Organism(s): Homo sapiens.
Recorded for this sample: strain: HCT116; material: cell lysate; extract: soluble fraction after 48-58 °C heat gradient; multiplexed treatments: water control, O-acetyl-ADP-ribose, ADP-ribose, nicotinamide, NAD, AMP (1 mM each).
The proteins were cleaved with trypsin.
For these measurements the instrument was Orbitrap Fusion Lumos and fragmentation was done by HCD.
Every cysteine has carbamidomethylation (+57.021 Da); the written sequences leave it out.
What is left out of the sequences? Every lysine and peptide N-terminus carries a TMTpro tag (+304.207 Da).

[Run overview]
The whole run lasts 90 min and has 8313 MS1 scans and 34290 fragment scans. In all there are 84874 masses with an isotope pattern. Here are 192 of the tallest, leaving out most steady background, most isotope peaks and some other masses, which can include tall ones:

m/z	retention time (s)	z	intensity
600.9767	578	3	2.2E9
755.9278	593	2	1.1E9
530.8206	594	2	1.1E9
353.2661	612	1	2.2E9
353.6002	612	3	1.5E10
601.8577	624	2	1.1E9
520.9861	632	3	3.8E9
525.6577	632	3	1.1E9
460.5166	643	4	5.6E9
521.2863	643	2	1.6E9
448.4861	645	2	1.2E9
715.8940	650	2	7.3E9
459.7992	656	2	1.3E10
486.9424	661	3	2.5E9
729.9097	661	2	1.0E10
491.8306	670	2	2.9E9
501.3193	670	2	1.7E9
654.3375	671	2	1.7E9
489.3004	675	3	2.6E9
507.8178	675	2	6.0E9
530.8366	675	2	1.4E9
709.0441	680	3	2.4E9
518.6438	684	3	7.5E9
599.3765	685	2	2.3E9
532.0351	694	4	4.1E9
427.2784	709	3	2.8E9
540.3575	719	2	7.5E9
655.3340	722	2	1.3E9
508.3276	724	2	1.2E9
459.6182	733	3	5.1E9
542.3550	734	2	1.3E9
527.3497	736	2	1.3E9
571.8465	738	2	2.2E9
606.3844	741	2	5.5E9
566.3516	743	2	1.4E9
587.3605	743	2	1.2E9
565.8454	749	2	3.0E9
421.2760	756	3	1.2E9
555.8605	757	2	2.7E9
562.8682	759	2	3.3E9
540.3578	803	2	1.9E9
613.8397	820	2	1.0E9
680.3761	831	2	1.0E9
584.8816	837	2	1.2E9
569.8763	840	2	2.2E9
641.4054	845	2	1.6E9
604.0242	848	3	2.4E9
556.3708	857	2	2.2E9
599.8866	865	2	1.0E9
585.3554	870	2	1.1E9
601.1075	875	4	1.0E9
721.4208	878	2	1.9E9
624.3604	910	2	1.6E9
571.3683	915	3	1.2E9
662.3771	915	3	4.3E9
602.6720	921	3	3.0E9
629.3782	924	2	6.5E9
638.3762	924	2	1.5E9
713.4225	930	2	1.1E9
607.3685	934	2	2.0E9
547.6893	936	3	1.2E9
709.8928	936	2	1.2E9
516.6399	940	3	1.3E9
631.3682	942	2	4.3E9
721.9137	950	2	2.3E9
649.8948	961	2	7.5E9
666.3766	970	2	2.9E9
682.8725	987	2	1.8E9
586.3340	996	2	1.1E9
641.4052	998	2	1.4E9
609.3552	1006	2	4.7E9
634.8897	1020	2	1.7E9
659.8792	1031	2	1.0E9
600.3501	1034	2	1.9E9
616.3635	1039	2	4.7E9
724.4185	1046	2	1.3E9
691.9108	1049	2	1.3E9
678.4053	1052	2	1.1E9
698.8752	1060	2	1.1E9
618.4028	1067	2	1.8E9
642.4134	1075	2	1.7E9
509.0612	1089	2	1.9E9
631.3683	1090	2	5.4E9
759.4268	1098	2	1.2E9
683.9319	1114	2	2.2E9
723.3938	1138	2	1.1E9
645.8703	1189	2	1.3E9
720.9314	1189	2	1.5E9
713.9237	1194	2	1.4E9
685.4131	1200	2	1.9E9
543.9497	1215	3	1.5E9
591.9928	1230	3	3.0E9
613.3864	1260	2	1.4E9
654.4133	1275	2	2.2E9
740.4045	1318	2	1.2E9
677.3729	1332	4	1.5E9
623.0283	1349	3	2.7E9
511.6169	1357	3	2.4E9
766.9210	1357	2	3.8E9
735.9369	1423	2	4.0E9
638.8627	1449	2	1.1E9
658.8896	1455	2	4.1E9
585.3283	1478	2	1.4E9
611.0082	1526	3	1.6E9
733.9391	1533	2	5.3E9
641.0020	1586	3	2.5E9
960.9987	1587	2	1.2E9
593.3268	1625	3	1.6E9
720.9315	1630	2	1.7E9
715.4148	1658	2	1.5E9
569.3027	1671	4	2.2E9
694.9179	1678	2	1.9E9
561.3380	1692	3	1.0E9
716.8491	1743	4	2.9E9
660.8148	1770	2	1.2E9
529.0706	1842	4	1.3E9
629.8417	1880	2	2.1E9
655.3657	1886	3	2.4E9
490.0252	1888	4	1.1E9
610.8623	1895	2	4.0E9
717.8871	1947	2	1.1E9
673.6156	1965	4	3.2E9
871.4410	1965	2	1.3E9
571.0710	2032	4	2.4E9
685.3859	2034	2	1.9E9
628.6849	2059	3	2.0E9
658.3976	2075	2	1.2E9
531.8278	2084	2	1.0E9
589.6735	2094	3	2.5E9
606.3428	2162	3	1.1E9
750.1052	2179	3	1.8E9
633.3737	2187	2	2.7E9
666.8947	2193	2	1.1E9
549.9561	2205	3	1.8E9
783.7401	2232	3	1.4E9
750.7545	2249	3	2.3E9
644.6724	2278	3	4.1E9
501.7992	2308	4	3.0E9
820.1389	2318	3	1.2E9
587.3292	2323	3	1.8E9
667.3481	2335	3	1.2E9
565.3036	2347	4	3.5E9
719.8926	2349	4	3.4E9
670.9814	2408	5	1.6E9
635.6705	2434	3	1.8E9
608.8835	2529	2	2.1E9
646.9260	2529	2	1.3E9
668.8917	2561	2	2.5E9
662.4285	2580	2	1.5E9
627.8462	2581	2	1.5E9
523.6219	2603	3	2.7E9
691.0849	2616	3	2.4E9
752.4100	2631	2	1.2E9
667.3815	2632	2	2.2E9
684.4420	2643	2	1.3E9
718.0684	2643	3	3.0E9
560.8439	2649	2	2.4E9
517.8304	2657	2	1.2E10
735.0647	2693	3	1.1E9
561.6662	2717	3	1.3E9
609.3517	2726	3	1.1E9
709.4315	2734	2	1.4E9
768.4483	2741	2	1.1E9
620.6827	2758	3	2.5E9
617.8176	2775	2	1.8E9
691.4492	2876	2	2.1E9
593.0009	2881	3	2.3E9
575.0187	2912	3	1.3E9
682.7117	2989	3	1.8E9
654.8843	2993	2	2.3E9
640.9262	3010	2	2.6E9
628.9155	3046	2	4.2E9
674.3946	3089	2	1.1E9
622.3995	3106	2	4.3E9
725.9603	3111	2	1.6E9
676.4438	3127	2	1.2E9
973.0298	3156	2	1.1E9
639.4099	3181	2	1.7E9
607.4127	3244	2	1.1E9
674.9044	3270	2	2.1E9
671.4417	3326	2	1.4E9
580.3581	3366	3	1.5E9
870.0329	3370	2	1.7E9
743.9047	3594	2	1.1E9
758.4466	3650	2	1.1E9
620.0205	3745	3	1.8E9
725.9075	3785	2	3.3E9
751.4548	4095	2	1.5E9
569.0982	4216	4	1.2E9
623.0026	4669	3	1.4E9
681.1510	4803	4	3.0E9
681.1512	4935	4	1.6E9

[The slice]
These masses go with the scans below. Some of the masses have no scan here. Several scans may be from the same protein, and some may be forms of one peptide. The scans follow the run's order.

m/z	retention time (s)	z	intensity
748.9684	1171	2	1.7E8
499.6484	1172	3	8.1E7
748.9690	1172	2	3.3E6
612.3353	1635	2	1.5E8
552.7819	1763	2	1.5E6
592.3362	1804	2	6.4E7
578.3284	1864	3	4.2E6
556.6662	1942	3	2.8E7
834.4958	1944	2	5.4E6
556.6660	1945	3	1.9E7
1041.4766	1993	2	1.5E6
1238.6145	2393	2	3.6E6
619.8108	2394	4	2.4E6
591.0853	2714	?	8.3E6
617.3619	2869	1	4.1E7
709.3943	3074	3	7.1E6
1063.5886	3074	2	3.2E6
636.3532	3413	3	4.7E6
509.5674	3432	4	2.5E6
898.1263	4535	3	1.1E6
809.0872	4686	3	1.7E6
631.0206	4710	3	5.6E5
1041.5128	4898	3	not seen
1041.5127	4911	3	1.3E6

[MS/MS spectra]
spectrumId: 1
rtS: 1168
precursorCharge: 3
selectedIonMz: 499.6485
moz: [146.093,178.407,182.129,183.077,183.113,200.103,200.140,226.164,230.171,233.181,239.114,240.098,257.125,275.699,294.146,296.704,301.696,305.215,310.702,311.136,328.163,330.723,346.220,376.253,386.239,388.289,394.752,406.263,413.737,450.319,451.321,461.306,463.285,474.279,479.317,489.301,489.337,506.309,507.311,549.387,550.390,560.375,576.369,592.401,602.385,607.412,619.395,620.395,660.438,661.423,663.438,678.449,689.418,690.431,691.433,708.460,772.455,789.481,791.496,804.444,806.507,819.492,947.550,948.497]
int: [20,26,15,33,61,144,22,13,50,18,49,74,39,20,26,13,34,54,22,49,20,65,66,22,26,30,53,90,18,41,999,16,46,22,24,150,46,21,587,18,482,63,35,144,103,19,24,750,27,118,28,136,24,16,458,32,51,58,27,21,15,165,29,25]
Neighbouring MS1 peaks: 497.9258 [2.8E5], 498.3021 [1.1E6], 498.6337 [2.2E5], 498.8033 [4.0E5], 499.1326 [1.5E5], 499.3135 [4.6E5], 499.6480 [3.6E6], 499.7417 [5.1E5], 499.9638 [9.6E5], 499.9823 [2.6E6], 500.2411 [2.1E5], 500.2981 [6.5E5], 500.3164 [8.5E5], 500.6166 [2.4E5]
Fragment ions:
- AQ internal, 200.103
- y1(2+), 226.164
- QQ internal, 257.125
- y2(2+), 275.699
- whole tag, 305.215
- AQQ internal, 328.163
- b1, 406.263
- y1, 451.321
- a2, 479.317
- b2-H2O, 489.301
- b2, 507.311
- y2, 550.390
- a3, 592.401
- b3-H2O, 602.385
- b3, 620.395
- y3-H2O, 660.438
- y3-NH3, 661.423
- a4, 663.438
- y3, 678.449
- b4, 691.433
- y4-NH3, 789.481
- a5, 791.496
- y4, 806.507
- b5, 819.492
- b6, 947.550
Peptide: TTIAQQVK
Assignment confidence: 0.99
Next best: n/a
Source protein: Vesicle-fusing ATPase (NSF, P46459)

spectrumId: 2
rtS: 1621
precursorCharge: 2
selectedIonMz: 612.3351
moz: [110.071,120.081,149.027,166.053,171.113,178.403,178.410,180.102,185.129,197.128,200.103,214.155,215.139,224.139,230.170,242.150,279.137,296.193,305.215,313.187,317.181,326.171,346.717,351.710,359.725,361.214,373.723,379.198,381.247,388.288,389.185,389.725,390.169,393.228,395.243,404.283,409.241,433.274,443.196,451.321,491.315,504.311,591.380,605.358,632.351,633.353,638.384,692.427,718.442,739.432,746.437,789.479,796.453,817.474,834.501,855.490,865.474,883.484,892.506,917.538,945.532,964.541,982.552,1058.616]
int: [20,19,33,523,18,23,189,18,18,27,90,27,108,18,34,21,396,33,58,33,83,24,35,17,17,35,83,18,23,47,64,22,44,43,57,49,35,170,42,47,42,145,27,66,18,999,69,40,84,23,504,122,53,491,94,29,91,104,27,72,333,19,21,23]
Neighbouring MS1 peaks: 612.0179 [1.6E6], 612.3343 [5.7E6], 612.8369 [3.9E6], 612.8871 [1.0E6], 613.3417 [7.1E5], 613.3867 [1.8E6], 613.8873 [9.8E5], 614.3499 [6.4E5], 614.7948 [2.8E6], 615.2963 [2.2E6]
Fragment ions:
- y1, 166.053
- y2-CH4SO, 215.139
- y2, 279.137
- whole tag, 305.215
- y3-H2O, 389.185
- y3-NH3, 390.169
- a5, 789.479
- b5, 817.474
- a6, 917.538
- b6, 945.532
- b7, 1058.616
Peptide: LNIGDQIM(+15.99)
Assignment confidence: 0.35
Next best: n/a
Source protein: Amyloid-beta A4 precursor protein-binding family A member 1 (APBA1, Q02410), if the peptide is right

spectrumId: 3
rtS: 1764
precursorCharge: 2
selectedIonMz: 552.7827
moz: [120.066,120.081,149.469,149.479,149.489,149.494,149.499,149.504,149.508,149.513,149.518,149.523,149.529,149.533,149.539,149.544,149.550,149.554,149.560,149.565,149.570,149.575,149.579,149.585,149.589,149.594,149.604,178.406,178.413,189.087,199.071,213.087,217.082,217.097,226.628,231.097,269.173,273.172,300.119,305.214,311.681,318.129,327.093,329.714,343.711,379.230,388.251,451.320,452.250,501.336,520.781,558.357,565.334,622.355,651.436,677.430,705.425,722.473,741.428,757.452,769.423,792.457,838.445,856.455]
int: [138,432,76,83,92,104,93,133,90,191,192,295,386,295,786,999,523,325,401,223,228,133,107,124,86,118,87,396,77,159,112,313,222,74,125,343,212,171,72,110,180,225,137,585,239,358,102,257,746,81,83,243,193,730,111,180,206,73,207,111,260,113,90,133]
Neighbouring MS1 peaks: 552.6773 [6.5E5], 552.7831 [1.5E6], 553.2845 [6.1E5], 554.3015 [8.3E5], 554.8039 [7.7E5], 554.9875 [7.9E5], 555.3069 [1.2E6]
Fragment ions:
- y1, 120.066
- imm F, 120.081
- y2-H2O, 231.097
- whole tag, 305.214
- y3-H2O, 318.129
- b1, 452.250
- b2-CH4SO, 501.336
- p-CH4SO(2+), 520.781
- b3-CH4SO, 558.357
- b2, 565.334
- b3, 622.355
- b4-CH4SO, 705.425
- a4, 741.428
- b4, 769.423
- b5-CH4SO, 792.457
- b5-H2O, 838.445
- b5, 856.455
Peptide: M(+15.99)IGFSET
Assignment confidence: 0.99
Next best: n/a
Source protein: Vesicle-fusing ATPase (NSF, P46459)

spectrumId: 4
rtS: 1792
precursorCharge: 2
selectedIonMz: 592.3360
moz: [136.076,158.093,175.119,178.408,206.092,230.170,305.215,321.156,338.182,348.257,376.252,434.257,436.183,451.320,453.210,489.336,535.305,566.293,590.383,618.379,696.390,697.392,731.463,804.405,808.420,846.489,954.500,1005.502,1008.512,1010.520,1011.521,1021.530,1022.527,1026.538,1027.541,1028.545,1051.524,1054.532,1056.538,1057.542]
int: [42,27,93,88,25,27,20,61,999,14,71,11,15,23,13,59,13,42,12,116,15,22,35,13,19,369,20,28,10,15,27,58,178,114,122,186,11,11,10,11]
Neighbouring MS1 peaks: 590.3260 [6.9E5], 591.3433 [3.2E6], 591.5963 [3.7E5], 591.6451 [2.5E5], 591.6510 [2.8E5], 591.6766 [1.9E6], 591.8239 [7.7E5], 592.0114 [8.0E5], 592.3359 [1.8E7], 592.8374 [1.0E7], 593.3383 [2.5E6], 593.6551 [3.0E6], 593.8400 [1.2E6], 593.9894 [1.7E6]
Fragment ions:
- imm Y, 136.076
- y1-NH3, 158.093
- y1, 175.119
- whole tag, 305.215
- y2-NH3, 321.156
- y2, 338.182
- a1, 348.257
- b1, 376.252
- y3-NH3, 436.183
- y3, 453.210
- b2, 489.336
- y4, 566.293
- a3, 590.383
- b3, 618.379
- b4, 731.463
- y6, 808.420
- b5, 846.489
Peptide: ALELDYR
Assignment confidence: 0.99
Next best: n/a
Source protein: 2',5'-phosphodiesterase 12 (PDE12, Q6L8Q7)

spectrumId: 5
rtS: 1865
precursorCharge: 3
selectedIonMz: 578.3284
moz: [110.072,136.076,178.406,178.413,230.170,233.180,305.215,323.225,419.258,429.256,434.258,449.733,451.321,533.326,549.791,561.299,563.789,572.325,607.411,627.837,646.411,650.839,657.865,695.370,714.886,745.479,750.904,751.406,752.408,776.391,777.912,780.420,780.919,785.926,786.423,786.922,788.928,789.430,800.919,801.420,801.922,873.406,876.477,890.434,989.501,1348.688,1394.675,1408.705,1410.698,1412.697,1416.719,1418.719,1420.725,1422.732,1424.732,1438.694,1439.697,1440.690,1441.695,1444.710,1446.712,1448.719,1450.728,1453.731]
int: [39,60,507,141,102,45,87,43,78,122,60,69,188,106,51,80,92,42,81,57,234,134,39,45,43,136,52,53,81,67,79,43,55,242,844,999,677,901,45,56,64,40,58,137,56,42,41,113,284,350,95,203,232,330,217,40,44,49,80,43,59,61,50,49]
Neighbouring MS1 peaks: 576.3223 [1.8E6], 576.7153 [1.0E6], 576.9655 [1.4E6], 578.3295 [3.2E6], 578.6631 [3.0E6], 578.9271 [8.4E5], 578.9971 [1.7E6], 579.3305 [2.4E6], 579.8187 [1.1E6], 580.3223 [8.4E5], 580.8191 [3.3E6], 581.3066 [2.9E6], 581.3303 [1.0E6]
Fragment ions: -
Peptide: not identified

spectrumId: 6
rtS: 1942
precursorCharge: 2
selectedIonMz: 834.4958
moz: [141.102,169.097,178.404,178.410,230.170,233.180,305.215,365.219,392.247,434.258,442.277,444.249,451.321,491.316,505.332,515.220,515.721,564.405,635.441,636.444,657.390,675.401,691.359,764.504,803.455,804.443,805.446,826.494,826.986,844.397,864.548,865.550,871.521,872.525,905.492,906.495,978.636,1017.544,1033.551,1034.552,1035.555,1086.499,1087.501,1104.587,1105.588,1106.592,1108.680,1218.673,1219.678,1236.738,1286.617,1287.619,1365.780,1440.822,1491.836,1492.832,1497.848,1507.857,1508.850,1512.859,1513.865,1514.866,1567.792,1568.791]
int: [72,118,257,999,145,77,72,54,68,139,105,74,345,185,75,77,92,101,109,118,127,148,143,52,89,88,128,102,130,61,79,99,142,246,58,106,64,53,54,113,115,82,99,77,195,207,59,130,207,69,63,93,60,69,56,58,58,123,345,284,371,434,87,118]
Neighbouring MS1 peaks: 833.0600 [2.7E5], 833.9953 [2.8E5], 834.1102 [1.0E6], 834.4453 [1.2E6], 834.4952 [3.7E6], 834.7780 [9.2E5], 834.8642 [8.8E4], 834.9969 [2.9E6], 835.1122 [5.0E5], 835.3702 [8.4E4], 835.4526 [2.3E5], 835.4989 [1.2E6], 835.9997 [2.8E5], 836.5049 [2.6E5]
Fragment ions:
- whole tag, 305.215
- b1, 434.258
- y1, 451.321
- y2, 564.405
- y3, 635.441
- b3, 691.359
- b4, 804.443
- y5, 864.548
- b5, 905.492
- b6, 1033.551
- b7, 1104.587
Peptide: EQELTQAIK
Assignment confidence: 0.90
Next best: n/a
Source protein: ESF1 homolog (ESF1, Q9H501)

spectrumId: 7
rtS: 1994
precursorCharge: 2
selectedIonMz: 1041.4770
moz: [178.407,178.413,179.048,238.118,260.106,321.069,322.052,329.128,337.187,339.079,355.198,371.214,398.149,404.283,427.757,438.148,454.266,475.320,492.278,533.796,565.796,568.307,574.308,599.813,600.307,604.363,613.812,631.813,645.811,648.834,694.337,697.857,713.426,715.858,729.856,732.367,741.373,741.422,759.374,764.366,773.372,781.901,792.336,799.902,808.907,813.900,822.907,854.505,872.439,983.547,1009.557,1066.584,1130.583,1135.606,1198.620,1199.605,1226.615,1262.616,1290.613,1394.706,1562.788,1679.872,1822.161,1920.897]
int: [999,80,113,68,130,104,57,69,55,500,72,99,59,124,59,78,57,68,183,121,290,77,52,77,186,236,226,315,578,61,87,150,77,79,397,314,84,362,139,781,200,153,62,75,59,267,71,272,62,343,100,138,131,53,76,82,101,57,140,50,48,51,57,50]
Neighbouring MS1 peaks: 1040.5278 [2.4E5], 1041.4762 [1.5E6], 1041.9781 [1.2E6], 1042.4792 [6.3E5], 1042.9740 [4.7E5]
Fragment ions:
- y1, 179.048
- VC internal, 260.106
- y2-H2O, 321.069
- CPA internal, 329.128
- y2, 339.079
- PASV internal, 355.198
- b1, 404.283
- y3, 438.148
- PASVV internal, 454.266
- b2, 475.320
- b7(2+), 565.796
- b3, 604.363
- b8(2+), 645.811
- b9(2+), 694.337
- a4, 713.426
- b10(2+), 729.856
- b4, 741.422
- b11-H2O(2+), 764.366
- b11(2+), 773.372
- y7, 792.336
- b12-H2O(2+), 813.900
- b12(2+), 822.907
- b5, 854.505
- b13(2+), 872.439
- b6, 983.547
- b7-CH4SO, 1066.584
- b7, 1130.583
- b8-CH4SO, 1226.615
- a8, 1262.616
- b8, 1290.613
- b10-CH4SO, 1394.706
- b13-CH4SO, 1679.872
Peptide: VAEHLEM(+15.99)CPASVVCC
Assignment confidence: 0.99
Next best: n/a
Source protein: F-box only protein 30 (FBXO30, Q8TB52)

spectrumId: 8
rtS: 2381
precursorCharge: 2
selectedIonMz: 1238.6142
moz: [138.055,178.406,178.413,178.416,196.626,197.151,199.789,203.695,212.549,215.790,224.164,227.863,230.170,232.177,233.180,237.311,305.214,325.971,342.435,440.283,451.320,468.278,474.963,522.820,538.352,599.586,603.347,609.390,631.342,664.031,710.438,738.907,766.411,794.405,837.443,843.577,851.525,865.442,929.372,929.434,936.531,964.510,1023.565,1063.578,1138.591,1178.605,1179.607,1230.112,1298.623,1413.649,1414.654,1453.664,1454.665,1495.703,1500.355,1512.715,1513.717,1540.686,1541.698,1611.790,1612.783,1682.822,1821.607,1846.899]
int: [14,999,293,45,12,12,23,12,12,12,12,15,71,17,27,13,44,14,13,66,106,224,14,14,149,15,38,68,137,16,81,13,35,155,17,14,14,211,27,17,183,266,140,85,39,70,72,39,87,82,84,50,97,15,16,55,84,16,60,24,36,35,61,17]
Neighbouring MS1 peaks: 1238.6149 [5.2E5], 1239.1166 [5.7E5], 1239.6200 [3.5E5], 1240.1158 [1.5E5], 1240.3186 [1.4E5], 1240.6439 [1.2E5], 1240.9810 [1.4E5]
Fragment ions:
- whole tag, 305.214
- a1, 440.283
- y1, 451.320
- b1, 468.278
- y2, 538.352
- a2, 603.347
- y3, 609.390
- b2, 631.342
- y4, 710.438
- a3, 766.411
- b3, 794.405
- a4, 837.443
- b4, 865.442
- y6, 936.531
- b5, 964.510
- y7, 1023.565
- b6, 1063.578
- y8, 1138.591
- b7, 1178.605
- b7 M+1, 1179.607
- p-NH3(2+), 1230.112
- y9, 1298.623
- y10, 1413.649
- y10 M+1, 1414.654
- b9, 1453.664
- y11-NH3, 1495.703
- y11, 1512.715
- y11 M+1, 1513.717
- b10, 1540.686
- y12, 1611.790
- y12 M+1, 1612.783
- y13, 1682.822
Peptide: YYYAVVDCDSPETASK
Assignment confidence: 0.99
Next best: n/a
Source protein: ESF1 homolog (ESF1, Q9H501)

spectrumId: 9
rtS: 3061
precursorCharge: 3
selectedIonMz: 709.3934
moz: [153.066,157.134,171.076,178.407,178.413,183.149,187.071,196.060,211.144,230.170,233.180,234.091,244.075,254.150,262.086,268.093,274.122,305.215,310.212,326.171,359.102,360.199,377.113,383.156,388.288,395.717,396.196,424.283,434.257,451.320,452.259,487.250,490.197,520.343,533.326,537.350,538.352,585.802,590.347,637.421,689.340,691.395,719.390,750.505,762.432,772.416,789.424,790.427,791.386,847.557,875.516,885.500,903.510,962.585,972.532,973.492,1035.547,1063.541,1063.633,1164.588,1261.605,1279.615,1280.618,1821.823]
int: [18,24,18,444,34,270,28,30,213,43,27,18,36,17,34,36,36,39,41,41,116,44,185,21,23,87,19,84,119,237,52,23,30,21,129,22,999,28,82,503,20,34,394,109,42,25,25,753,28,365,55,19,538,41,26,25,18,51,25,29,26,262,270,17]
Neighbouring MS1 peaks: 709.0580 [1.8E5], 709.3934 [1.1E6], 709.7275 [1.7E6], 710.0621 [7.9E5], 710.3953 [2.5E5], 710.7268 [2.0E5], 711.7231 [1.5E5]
Fragment ions:
- PL-CO internal, 183.149
- GE internal, 187.071
- PL internal, 211.144
- CT-CO internal, 234.091
- CT-H2O internal, 244.075
- CT internal, 262.086
- IC internal, 274.122
- whole tag, 305.215
- y3-H2O(2+), 310.212
- DPL internal, 326.171
- CTD-H2O internal, 359.102
- CTD internal, 377.113
- y5(2+), 424.283
- b1, 434.257
- y1, 451.320
- ICTD internal, 490.197
- y2-H2O, 520.343
- b2, 533.326
- y2, 538.352
- b3, 590.347
- y3, 637.421
- a4, 691.395
- b4, 719.390
- y4, 750.505
- a5, 762.432
- b5-H2O, 772.416
- b5, 790.427
- y5, 847.557
- a6, 875.516
- b6-H2O, 885.500
- b6, 903.510
- y6, 962.585
- a7, 1035.547
- b7, 1063.541
- y7, 1063.633
- b8, 1164.588
- b9-H2O, 1261.605
- b9, 1279.615
- b9 M+1, 1280.618
Peptide: EVGEAICTDPLVSK
Assignment confidence: 0.99
Next best: n/a
Source protein: Succinate-semialdehyde dehydrogenase, mitochondrial (ALDH5A1, P51649)

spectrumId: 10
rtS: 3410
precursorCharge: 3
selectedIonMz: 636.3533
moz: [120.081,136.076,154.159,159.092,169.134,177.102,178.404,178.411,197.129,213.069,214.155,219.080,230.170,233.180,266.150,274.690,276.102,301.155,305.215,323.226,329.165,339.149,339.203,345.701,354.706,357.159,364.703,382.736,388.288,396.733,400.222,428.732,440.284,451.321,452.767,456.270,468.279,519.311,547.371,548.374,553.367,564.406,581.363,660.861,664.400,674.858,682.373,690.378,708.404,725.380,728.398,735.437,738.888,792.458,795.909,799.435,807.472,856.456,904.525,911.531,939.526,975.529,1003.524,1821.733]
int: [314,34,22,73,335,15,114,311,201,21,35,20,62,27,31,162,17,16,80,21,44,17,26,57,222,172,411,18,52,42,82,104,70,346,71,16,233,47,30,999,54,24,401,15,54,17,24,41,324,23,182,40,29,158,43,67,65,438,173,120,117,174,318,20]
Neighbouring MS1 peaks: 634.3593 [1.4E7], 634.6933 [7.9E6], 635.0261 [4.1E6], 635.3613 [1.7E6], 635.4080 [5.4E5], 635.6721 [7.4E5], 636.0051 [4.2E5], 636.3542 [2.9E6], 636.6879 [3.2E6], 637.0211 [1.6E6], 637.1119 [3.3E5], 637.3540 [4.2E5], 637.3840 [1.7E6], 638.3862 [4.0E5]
Fragment ions:
- imm F, 120.081
- imm Y, 136.076
- PV-CO internal, 169.134
- PV internal, 197.129
- M(+15.99)A internal, 219.080
- y2(2+), 274.690
- M(+15.99)AG internal, 276.102
- whole tag, 305.215
- y3(2+), 354.706
- PVC internal, 357.159
- a1, 440.284
- y1, 451.321
- y5(2+), 452.767
- b1, 468.279
- y2, 548.374
- a2, 553.367
- b2, 581.363
- b3-CH4SO, 664.400
- y3, 708.404
- b3, 728.398
- b4-CH4SO, 735.437
- b5-CH4SO, 792.458
- b4, 799.435
- y4, 807.472
- b5, 856.456
- y5, 904.525
- b6-CH4SO, 939.526
- a6, 975.529
- b6, 1003.524
Peptide: YIM(+15.99)AGFPVCPK
Assignment confidence: 0.99
Next best: n/a
Source protein: 2',5'-phosphodiesterase 12 (PDE12, Q6L8Q7)

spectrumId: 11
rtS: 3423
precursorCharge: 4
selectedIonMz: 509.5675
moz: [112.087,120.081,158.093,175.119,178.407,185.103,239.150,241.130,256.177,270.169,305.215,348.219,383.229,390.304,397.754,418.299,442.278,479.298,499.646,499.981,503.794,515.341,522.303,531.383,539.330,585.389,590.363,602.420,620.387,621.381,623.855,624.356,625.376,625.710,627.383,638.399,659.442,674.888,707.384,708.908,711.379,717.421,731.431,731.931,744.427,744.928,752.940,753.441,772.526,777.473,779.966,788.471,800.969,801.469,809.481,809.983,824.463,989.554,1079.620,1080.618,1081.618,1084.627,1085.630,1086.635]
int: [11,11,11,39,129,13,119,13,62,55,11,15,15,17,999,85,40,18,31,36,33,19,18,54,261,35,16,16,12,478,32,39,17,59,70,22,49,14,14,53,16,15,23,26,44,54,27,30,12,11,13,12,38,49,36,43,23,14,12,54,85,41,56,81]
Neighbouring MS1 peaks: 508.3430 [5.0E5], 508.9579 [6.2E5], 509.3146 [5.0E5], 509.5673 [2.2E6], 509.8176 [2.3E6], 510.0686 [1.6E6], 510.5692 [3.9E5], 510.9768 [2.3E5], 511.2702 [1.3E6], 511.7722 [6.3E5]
Fragment ions:
- imm R-NH3, 112.087
- y1-NH3, 158.093
- y1, 175.119
- VR internal, 256.177
- y5(2+), 270.169
- whole tag, 305.215
- y6(2+), 348.219
- a1, 390.304
- y7(2+), 397.754
- b1, 418.299
- y4, 442.278
- b11(3+), 499.646
- b11(3+) M+1, 499.981
- y9(2+), 503.794
- b7(2+), 515.341
- y5-NH3, 522.303
- b2, 531.383
- y5, 539.330
- b3, 602.420
- b9(2+), 621.381
- y11-NH3(2+), 623.855
- y11-NH3(2+) M+1, 624.356
- b4, 659.442
- y13-NH3(2+), 708.908
- y13(2+), 717.421
- y14-NH3(2+), 744.427
- y14-NH3(2+) M+1, 744.928
- y14(2+), 752.940
- y14(2+) M+1, 753.441
- b5, 772.526
- y7-NH3, 777.473
- y15-NH3(2+), 800.969
- y15-NH3(2+) M+1, 801.469
- y15(2+), 809.481
- y15(2+) M+1, 809.983
- y9-NH3, 989.554
Peptide: LLAGLTRPDVRPPLGR
Assignment confidence: 0.99
Next best: n/a
Source protein: Selenide, water dikinase 2 (SEPHS2, Q99611)

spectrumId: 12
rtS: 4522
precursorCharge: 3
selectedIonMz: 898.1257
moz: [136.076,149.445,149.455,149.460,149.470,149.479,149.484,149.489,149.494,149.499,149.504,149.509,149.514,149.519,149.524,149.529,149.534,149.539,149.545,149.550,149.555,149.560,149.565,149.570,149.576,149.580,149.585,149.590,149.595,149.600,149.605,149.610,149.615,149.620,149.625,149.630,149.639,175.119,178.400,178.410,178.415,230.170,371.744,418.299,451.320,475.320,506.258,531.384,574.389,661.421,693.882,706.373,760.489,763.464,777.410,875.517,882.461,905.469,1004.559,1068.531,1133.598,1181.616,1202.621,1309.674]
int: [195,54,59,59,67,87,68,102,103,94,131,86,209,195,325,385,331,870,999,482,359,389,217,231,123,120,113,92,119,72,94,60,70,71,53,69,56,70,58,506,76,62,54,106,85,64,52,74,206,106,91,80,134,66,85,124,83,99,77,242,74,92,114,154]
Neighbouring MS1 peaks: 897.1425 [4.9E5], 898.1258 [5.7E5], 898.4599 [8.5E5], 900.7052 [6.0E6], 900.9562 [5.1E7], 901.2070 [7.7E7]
Fragment ions:
- imm Y, 136.076
- y1, 175.119
- b2, 475.320
- y4, 506.258
- b3, 574.389
- b4, 661.421
- y6, 706.373
- b5, 760.489
- y7, 777.410
- b6, 875.517
- y8, 905.469
- b7, 1004.559
- y9, 1068.531
- b8, 1133.598
- y10, 1181.616
- b9-H2O, 1202.621
- y12, 1309.674
Peptide: GLVSVDEESYGALYQATVETTR
Assignment confidence: 0.98
Next best: n/a
Source protein: F-box only protein 30 (FBXO30, Q8TB52)

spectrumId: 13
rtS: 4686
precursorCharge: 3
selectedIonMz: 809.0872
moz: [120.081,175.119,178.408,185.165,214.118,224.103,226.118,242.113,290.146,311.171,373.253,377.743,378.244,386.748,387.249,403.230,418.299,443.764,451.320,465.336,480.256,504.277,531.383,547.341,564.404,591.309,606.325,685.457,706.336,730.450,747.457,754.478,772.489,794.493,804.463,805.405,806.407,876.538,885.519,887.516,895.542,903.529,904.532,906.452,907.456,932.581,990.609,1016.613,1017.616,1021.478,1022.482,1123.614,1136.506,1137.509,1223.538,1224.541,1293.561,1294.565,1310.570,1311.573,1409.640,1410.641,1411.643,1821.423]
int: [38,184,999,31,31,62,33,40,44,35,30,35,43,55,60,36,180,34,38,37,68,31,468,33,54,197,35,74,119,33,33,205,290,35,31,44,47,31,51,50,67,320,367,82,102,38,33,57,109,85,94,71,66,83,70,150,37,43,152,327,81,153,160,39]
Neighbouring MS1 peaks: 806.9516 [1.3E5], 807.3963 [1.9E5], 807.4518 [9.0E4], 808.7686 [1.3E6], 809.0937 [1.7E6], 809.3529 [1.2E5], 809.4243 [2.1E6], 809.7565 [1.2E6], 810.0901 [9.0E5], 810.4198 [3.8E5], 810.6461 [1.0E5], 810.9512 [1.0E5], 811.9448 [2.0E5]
Fragment ions:
- y1, 175.119
- PGS-H2O internal, 224.103
- PGS internal, 242.113
- y2, 290.146
- y3, 403.230
- b1, 418.299
- y4, 504.277
- b2, 531.383
- y5, 591.309
- b4, 685.457
- y6, 706.336
- b5-H2O, 754.478
- b5, 772.489
- y7, 805.405
- b6-H2O, 885.519
- b6, 903.529
- b6 M+1, 904.532
- y8, 906.452
- b7, 1016.613
- y9, 1021.478
- y9 M+1, 1022.482
- y10, 1136.506
- y10 M+1, 1137.509
- y11, 1223.538
- y12, 1310.570
- y13, 1409.640
Peptide: ILPGSMIVSSDDTVDSTIDR
Assignment confidence: 0.99
Next best: n/a
Source protein: Lariat debranching enzyme (DBR1, Q9UK59)

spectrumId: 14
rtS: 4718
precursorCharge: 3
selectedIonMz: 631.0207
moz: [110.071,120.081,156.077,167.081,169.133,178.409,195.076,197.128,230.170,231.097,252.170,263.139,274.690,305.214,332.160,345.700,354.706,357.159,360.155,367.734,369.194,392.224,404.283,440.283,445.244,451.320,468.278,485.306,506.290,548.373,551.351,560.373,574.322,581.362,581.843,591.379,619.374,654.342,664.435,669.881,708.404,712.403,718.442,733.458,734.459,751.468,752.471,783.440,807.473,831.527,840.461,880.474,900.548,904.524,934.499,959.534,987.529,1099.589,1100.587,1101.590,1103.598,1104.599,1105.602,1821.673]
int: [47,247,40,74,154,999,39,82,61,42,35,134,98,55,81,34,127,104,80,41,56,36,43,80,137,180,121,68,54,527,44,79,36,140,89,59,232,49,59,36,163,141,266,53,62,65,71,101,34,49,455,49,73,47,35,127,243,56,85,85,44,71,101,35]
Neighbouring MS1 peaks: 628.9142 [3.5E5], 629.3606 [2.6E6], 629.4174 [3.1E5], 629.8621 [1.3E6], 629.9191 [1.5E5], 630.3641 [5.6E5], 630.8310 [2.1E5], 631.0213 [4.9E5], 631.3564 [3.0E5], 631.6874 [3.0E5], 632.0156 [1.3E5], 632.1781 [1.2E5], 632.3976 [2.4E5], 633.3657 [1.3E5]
Compared with scan 10, this peptide measures about 16.00 Da lighter. Shared peaks include that scan's b2, y1, y2, y2(2+), y3, y3(2+), y4 and y5. Moved by the same mass: that scan's b3 to 712.403, b4 to 783.440, b5 to 840.461, b6 to 987.529.
Fragment ions:
- imm F, 120.081
- y2(2+), 274.690
- whole tag, 305.214
- y3(2+), 354.706
- PVC internal, 357.159
- a1, 440.283
- y1, 451.320
- b1, 468.278
- y2, 548.373
- b2, 581.362
- y3, 708.404
- b3, 712.403
- b4, 783.440
- y4, 807.473
- b5, 840.461
- y5, 904.524
- a6, 959.534
- b6, 987.529
Peptide: YIMAGFPVCPK
Assignment confidence: 0.99
Next best: n/a
Source protein: 2',5'-phosphodiesterase 12 (PDE12, Q6L8Q7)

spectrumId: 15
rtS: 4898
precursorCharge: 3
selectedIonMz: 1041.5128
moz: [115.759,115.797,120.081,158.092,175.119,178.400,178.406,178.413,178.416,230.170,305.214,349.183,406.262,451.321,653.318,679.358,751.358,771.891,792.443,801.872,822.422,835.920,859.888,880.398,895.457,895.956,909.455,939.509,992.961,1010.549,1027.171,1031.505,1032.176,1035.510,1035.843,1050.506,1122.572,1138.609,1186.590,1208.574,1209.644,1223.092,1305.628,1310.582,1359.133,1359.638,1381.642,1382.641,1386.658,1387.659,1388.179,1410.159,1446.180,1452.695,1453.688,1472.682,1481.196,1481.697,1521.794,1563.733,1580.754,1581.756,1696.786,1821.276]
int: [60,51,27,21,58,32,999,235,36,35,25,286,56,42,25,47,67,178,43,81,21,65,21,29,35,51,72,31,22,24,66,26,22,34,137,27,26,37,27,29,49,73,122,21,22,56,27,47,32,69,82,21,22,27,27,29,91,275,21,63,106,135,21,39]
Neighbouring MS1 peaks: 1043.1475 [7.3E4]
Fragment ions:
- imm F, 120.081
- y1-NH3, 158.092
- y1, 175.119
- whole tag, 305.214
- y3, 349.183
- b1, 406.262
- y13(2+), 653.318
- b4, 679.358
- y7, 751.358
- b5, 792.443
- y8, 880.398
- b6, 939.509
- y19(2+), 992.961
- b7, 1010.549
- p-H2O(3+), 1035.510
- p-NH3(3+), 1035.843
- y10, 1050.506
- b8, 1138.609
- y12, 1208.574
- b9, 1209.644
- y13, 1305.628
- y26(2+), 1359.133
- y26(2+) M+1, 1359.638
- y14, 1452.695
- y14 M+1, 1453.688
- y15-NH3, 1563.733
- y15, 1580.754
- y15 M+1, 1581.756
Peptide: TSGELFAQAPVDQFPGTAVESVTDSSR plus a sodium ion in place of a proton (+21.982 Da), site not determined
Assignment confidence: 0.90
Next best: n/a
Source protein: Adaptin ear-binding coat-associated protein 2 (NECAP2, Q9NVZ3)

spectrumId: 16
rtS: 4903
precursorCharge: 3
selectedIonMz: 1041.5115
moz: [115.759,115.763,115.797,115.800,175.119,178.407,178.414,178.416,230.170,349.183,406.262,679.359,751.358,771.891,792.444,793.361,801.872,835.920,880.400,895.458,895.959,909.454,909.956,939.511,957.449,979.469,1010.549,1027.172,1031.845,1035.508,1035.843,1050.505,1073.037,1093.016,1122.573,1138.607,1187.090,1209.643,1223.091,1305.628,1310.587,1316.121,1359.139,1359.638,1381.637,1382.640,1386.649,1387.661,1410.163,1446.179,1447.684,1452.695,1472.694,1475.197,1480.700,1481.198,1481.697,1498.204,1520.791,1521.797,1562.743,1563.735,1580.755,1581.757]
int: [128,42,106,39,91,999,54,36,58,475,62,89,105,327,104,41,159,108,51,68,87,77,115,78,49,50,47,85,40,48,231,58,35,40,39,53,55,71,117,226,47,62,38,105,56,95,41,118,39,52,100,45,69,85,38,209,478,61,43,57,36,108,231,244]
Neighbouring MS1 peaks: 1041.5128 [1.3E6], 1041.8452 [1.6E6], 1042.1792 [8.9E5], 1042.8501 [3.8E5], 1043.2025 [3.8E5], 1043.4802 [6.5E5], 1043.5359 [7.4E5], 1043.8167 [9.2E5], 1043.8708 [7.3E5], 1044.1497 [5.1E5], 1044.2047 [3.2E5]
Same precursor as scan 15 and at about the same time. Recurring here: that scan's y3, y7, y8, y10, y13, y14, y15 and y26(2+).
Fragment ions:
- y1, 175.119
- y3, 349.183
- b1, 406.262
- b4, 679.359
- y7, 751.358
- b5, 792.444
- y8, 880.400
- b6, 939.511
- y18(2+), 957.449
- y9, 979.469
- b7, 1010.549
- p-H2O(3+), 1035.508
- p-NH3(3+), 1035.843
- y10, 1050.505
- b8, 1138.607
- b9, 1209.643
- y13, 1305.628
- y26(2+), 1359.139
- y26(2+) M+1, 1359.638
- y14, 1452.695
- y15-H2O, 1562.743
- y15-NH3, 1563.735
- y15, 1580.755
- y15 M+1, 1581.757
Peptide: TSGELFAQAPVDQFPGTAVESVTDSSR plus a sodium ion in place of a proton (+21.982 Da), site not determined
Assignment confidence: 0.90
Next best: n/a
Source protein: Adaptin ear-binding coat-associated protein 2 (NECAP2, Q9NVZ3)

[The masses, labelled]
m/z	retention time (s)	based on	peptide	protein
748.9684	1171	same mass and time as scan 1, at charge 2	TTIAQQVK	NSF
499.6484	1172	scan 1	TTIAQQVK	NSF
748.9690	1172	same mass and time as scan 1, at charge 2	TTIAQQVK	NSF
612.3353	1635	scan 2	LNIGDQIM(+15.99) (only a guess)	APBA1, if the peptide is right
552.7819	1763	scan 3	M(+15.99)IGFSET	NSF
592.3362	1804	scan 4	ALELDYR	PDE12
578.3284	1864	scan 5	not assigned	-
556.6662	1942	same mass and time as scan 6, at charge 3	EQELTQAIK	ESF1
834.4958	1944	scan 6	EQELTQAIK	ESF1
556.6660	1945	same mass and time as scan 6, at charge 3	EQELTQAIK	ESF1
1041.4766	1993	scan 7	VAEHLEM(+15.99)CPASVVCC	FBXO30
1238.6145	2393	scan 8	YYYAVVDCDSPETASK	ESF1
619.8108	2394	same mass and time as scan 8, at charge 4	YYYAVVDCDSPETASK	ESF1
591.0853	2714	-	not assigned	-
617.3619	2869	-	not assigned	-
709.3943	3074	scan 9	EVGEAICTDPLVSK	ALDH5A1
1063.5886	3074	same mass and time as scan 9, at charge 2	EVGEAICTDPLVSK	ALDH5A1
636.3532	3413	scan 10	YIM(+15.99)AGFPVCPK	PDE12
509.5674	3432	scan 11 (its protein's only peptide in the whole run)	LLAGLTRPDVRPPLGR	SEPHS2 (rests on one peptide)
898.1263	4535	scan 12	GLVSVDEESYGALYQATVETTR	FBXO30
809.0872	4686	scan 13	ILPGSMIVSSDDTVDSTIDR	DBR1
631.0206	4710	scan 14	YIMAGFPVCPK	PDE12
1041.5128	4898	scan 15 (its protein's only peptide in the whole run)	TSGELFAQAPVDQFPGTAVESVTDSSR plus a sodium ion in place of a proton (+21.982 Da), site not determined	NECAP2 (rests on one peptide)
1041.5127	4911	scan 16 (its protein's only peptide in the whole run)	TSGELFAQAPVDQFPGTAVESVTDSSR + a sodium ion in place of a proton (+21.982 Da) (site open)	NECAP2 (rests on one peptide)

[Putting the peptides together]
- Scans 1 and 3: 2 peptides of Vesicle-fusing ATPase (NSF, P46459). These scans cover residues 573-579 and 692-699 of its 744 residues.
- Scans 4, 10 and 14: 2 peptides of 2',5'-phosphodiesterase 12 (PDE12, Q6L8Q7). These scans cover residues 172-182 and 325-331 of its 609 residues.
- Scans 6 and 8: 2 peptides of ESF1 homolog (ESF1, Q9H501). These scans cover residues 433-448 and 801-809 of its 851 residues.
- Scans 7 and 12: 2 peptides of F-box only protein 30 (FBXO30, Q8TB52). These scans cover residues 76-90 and 170-191 of its 745 residues.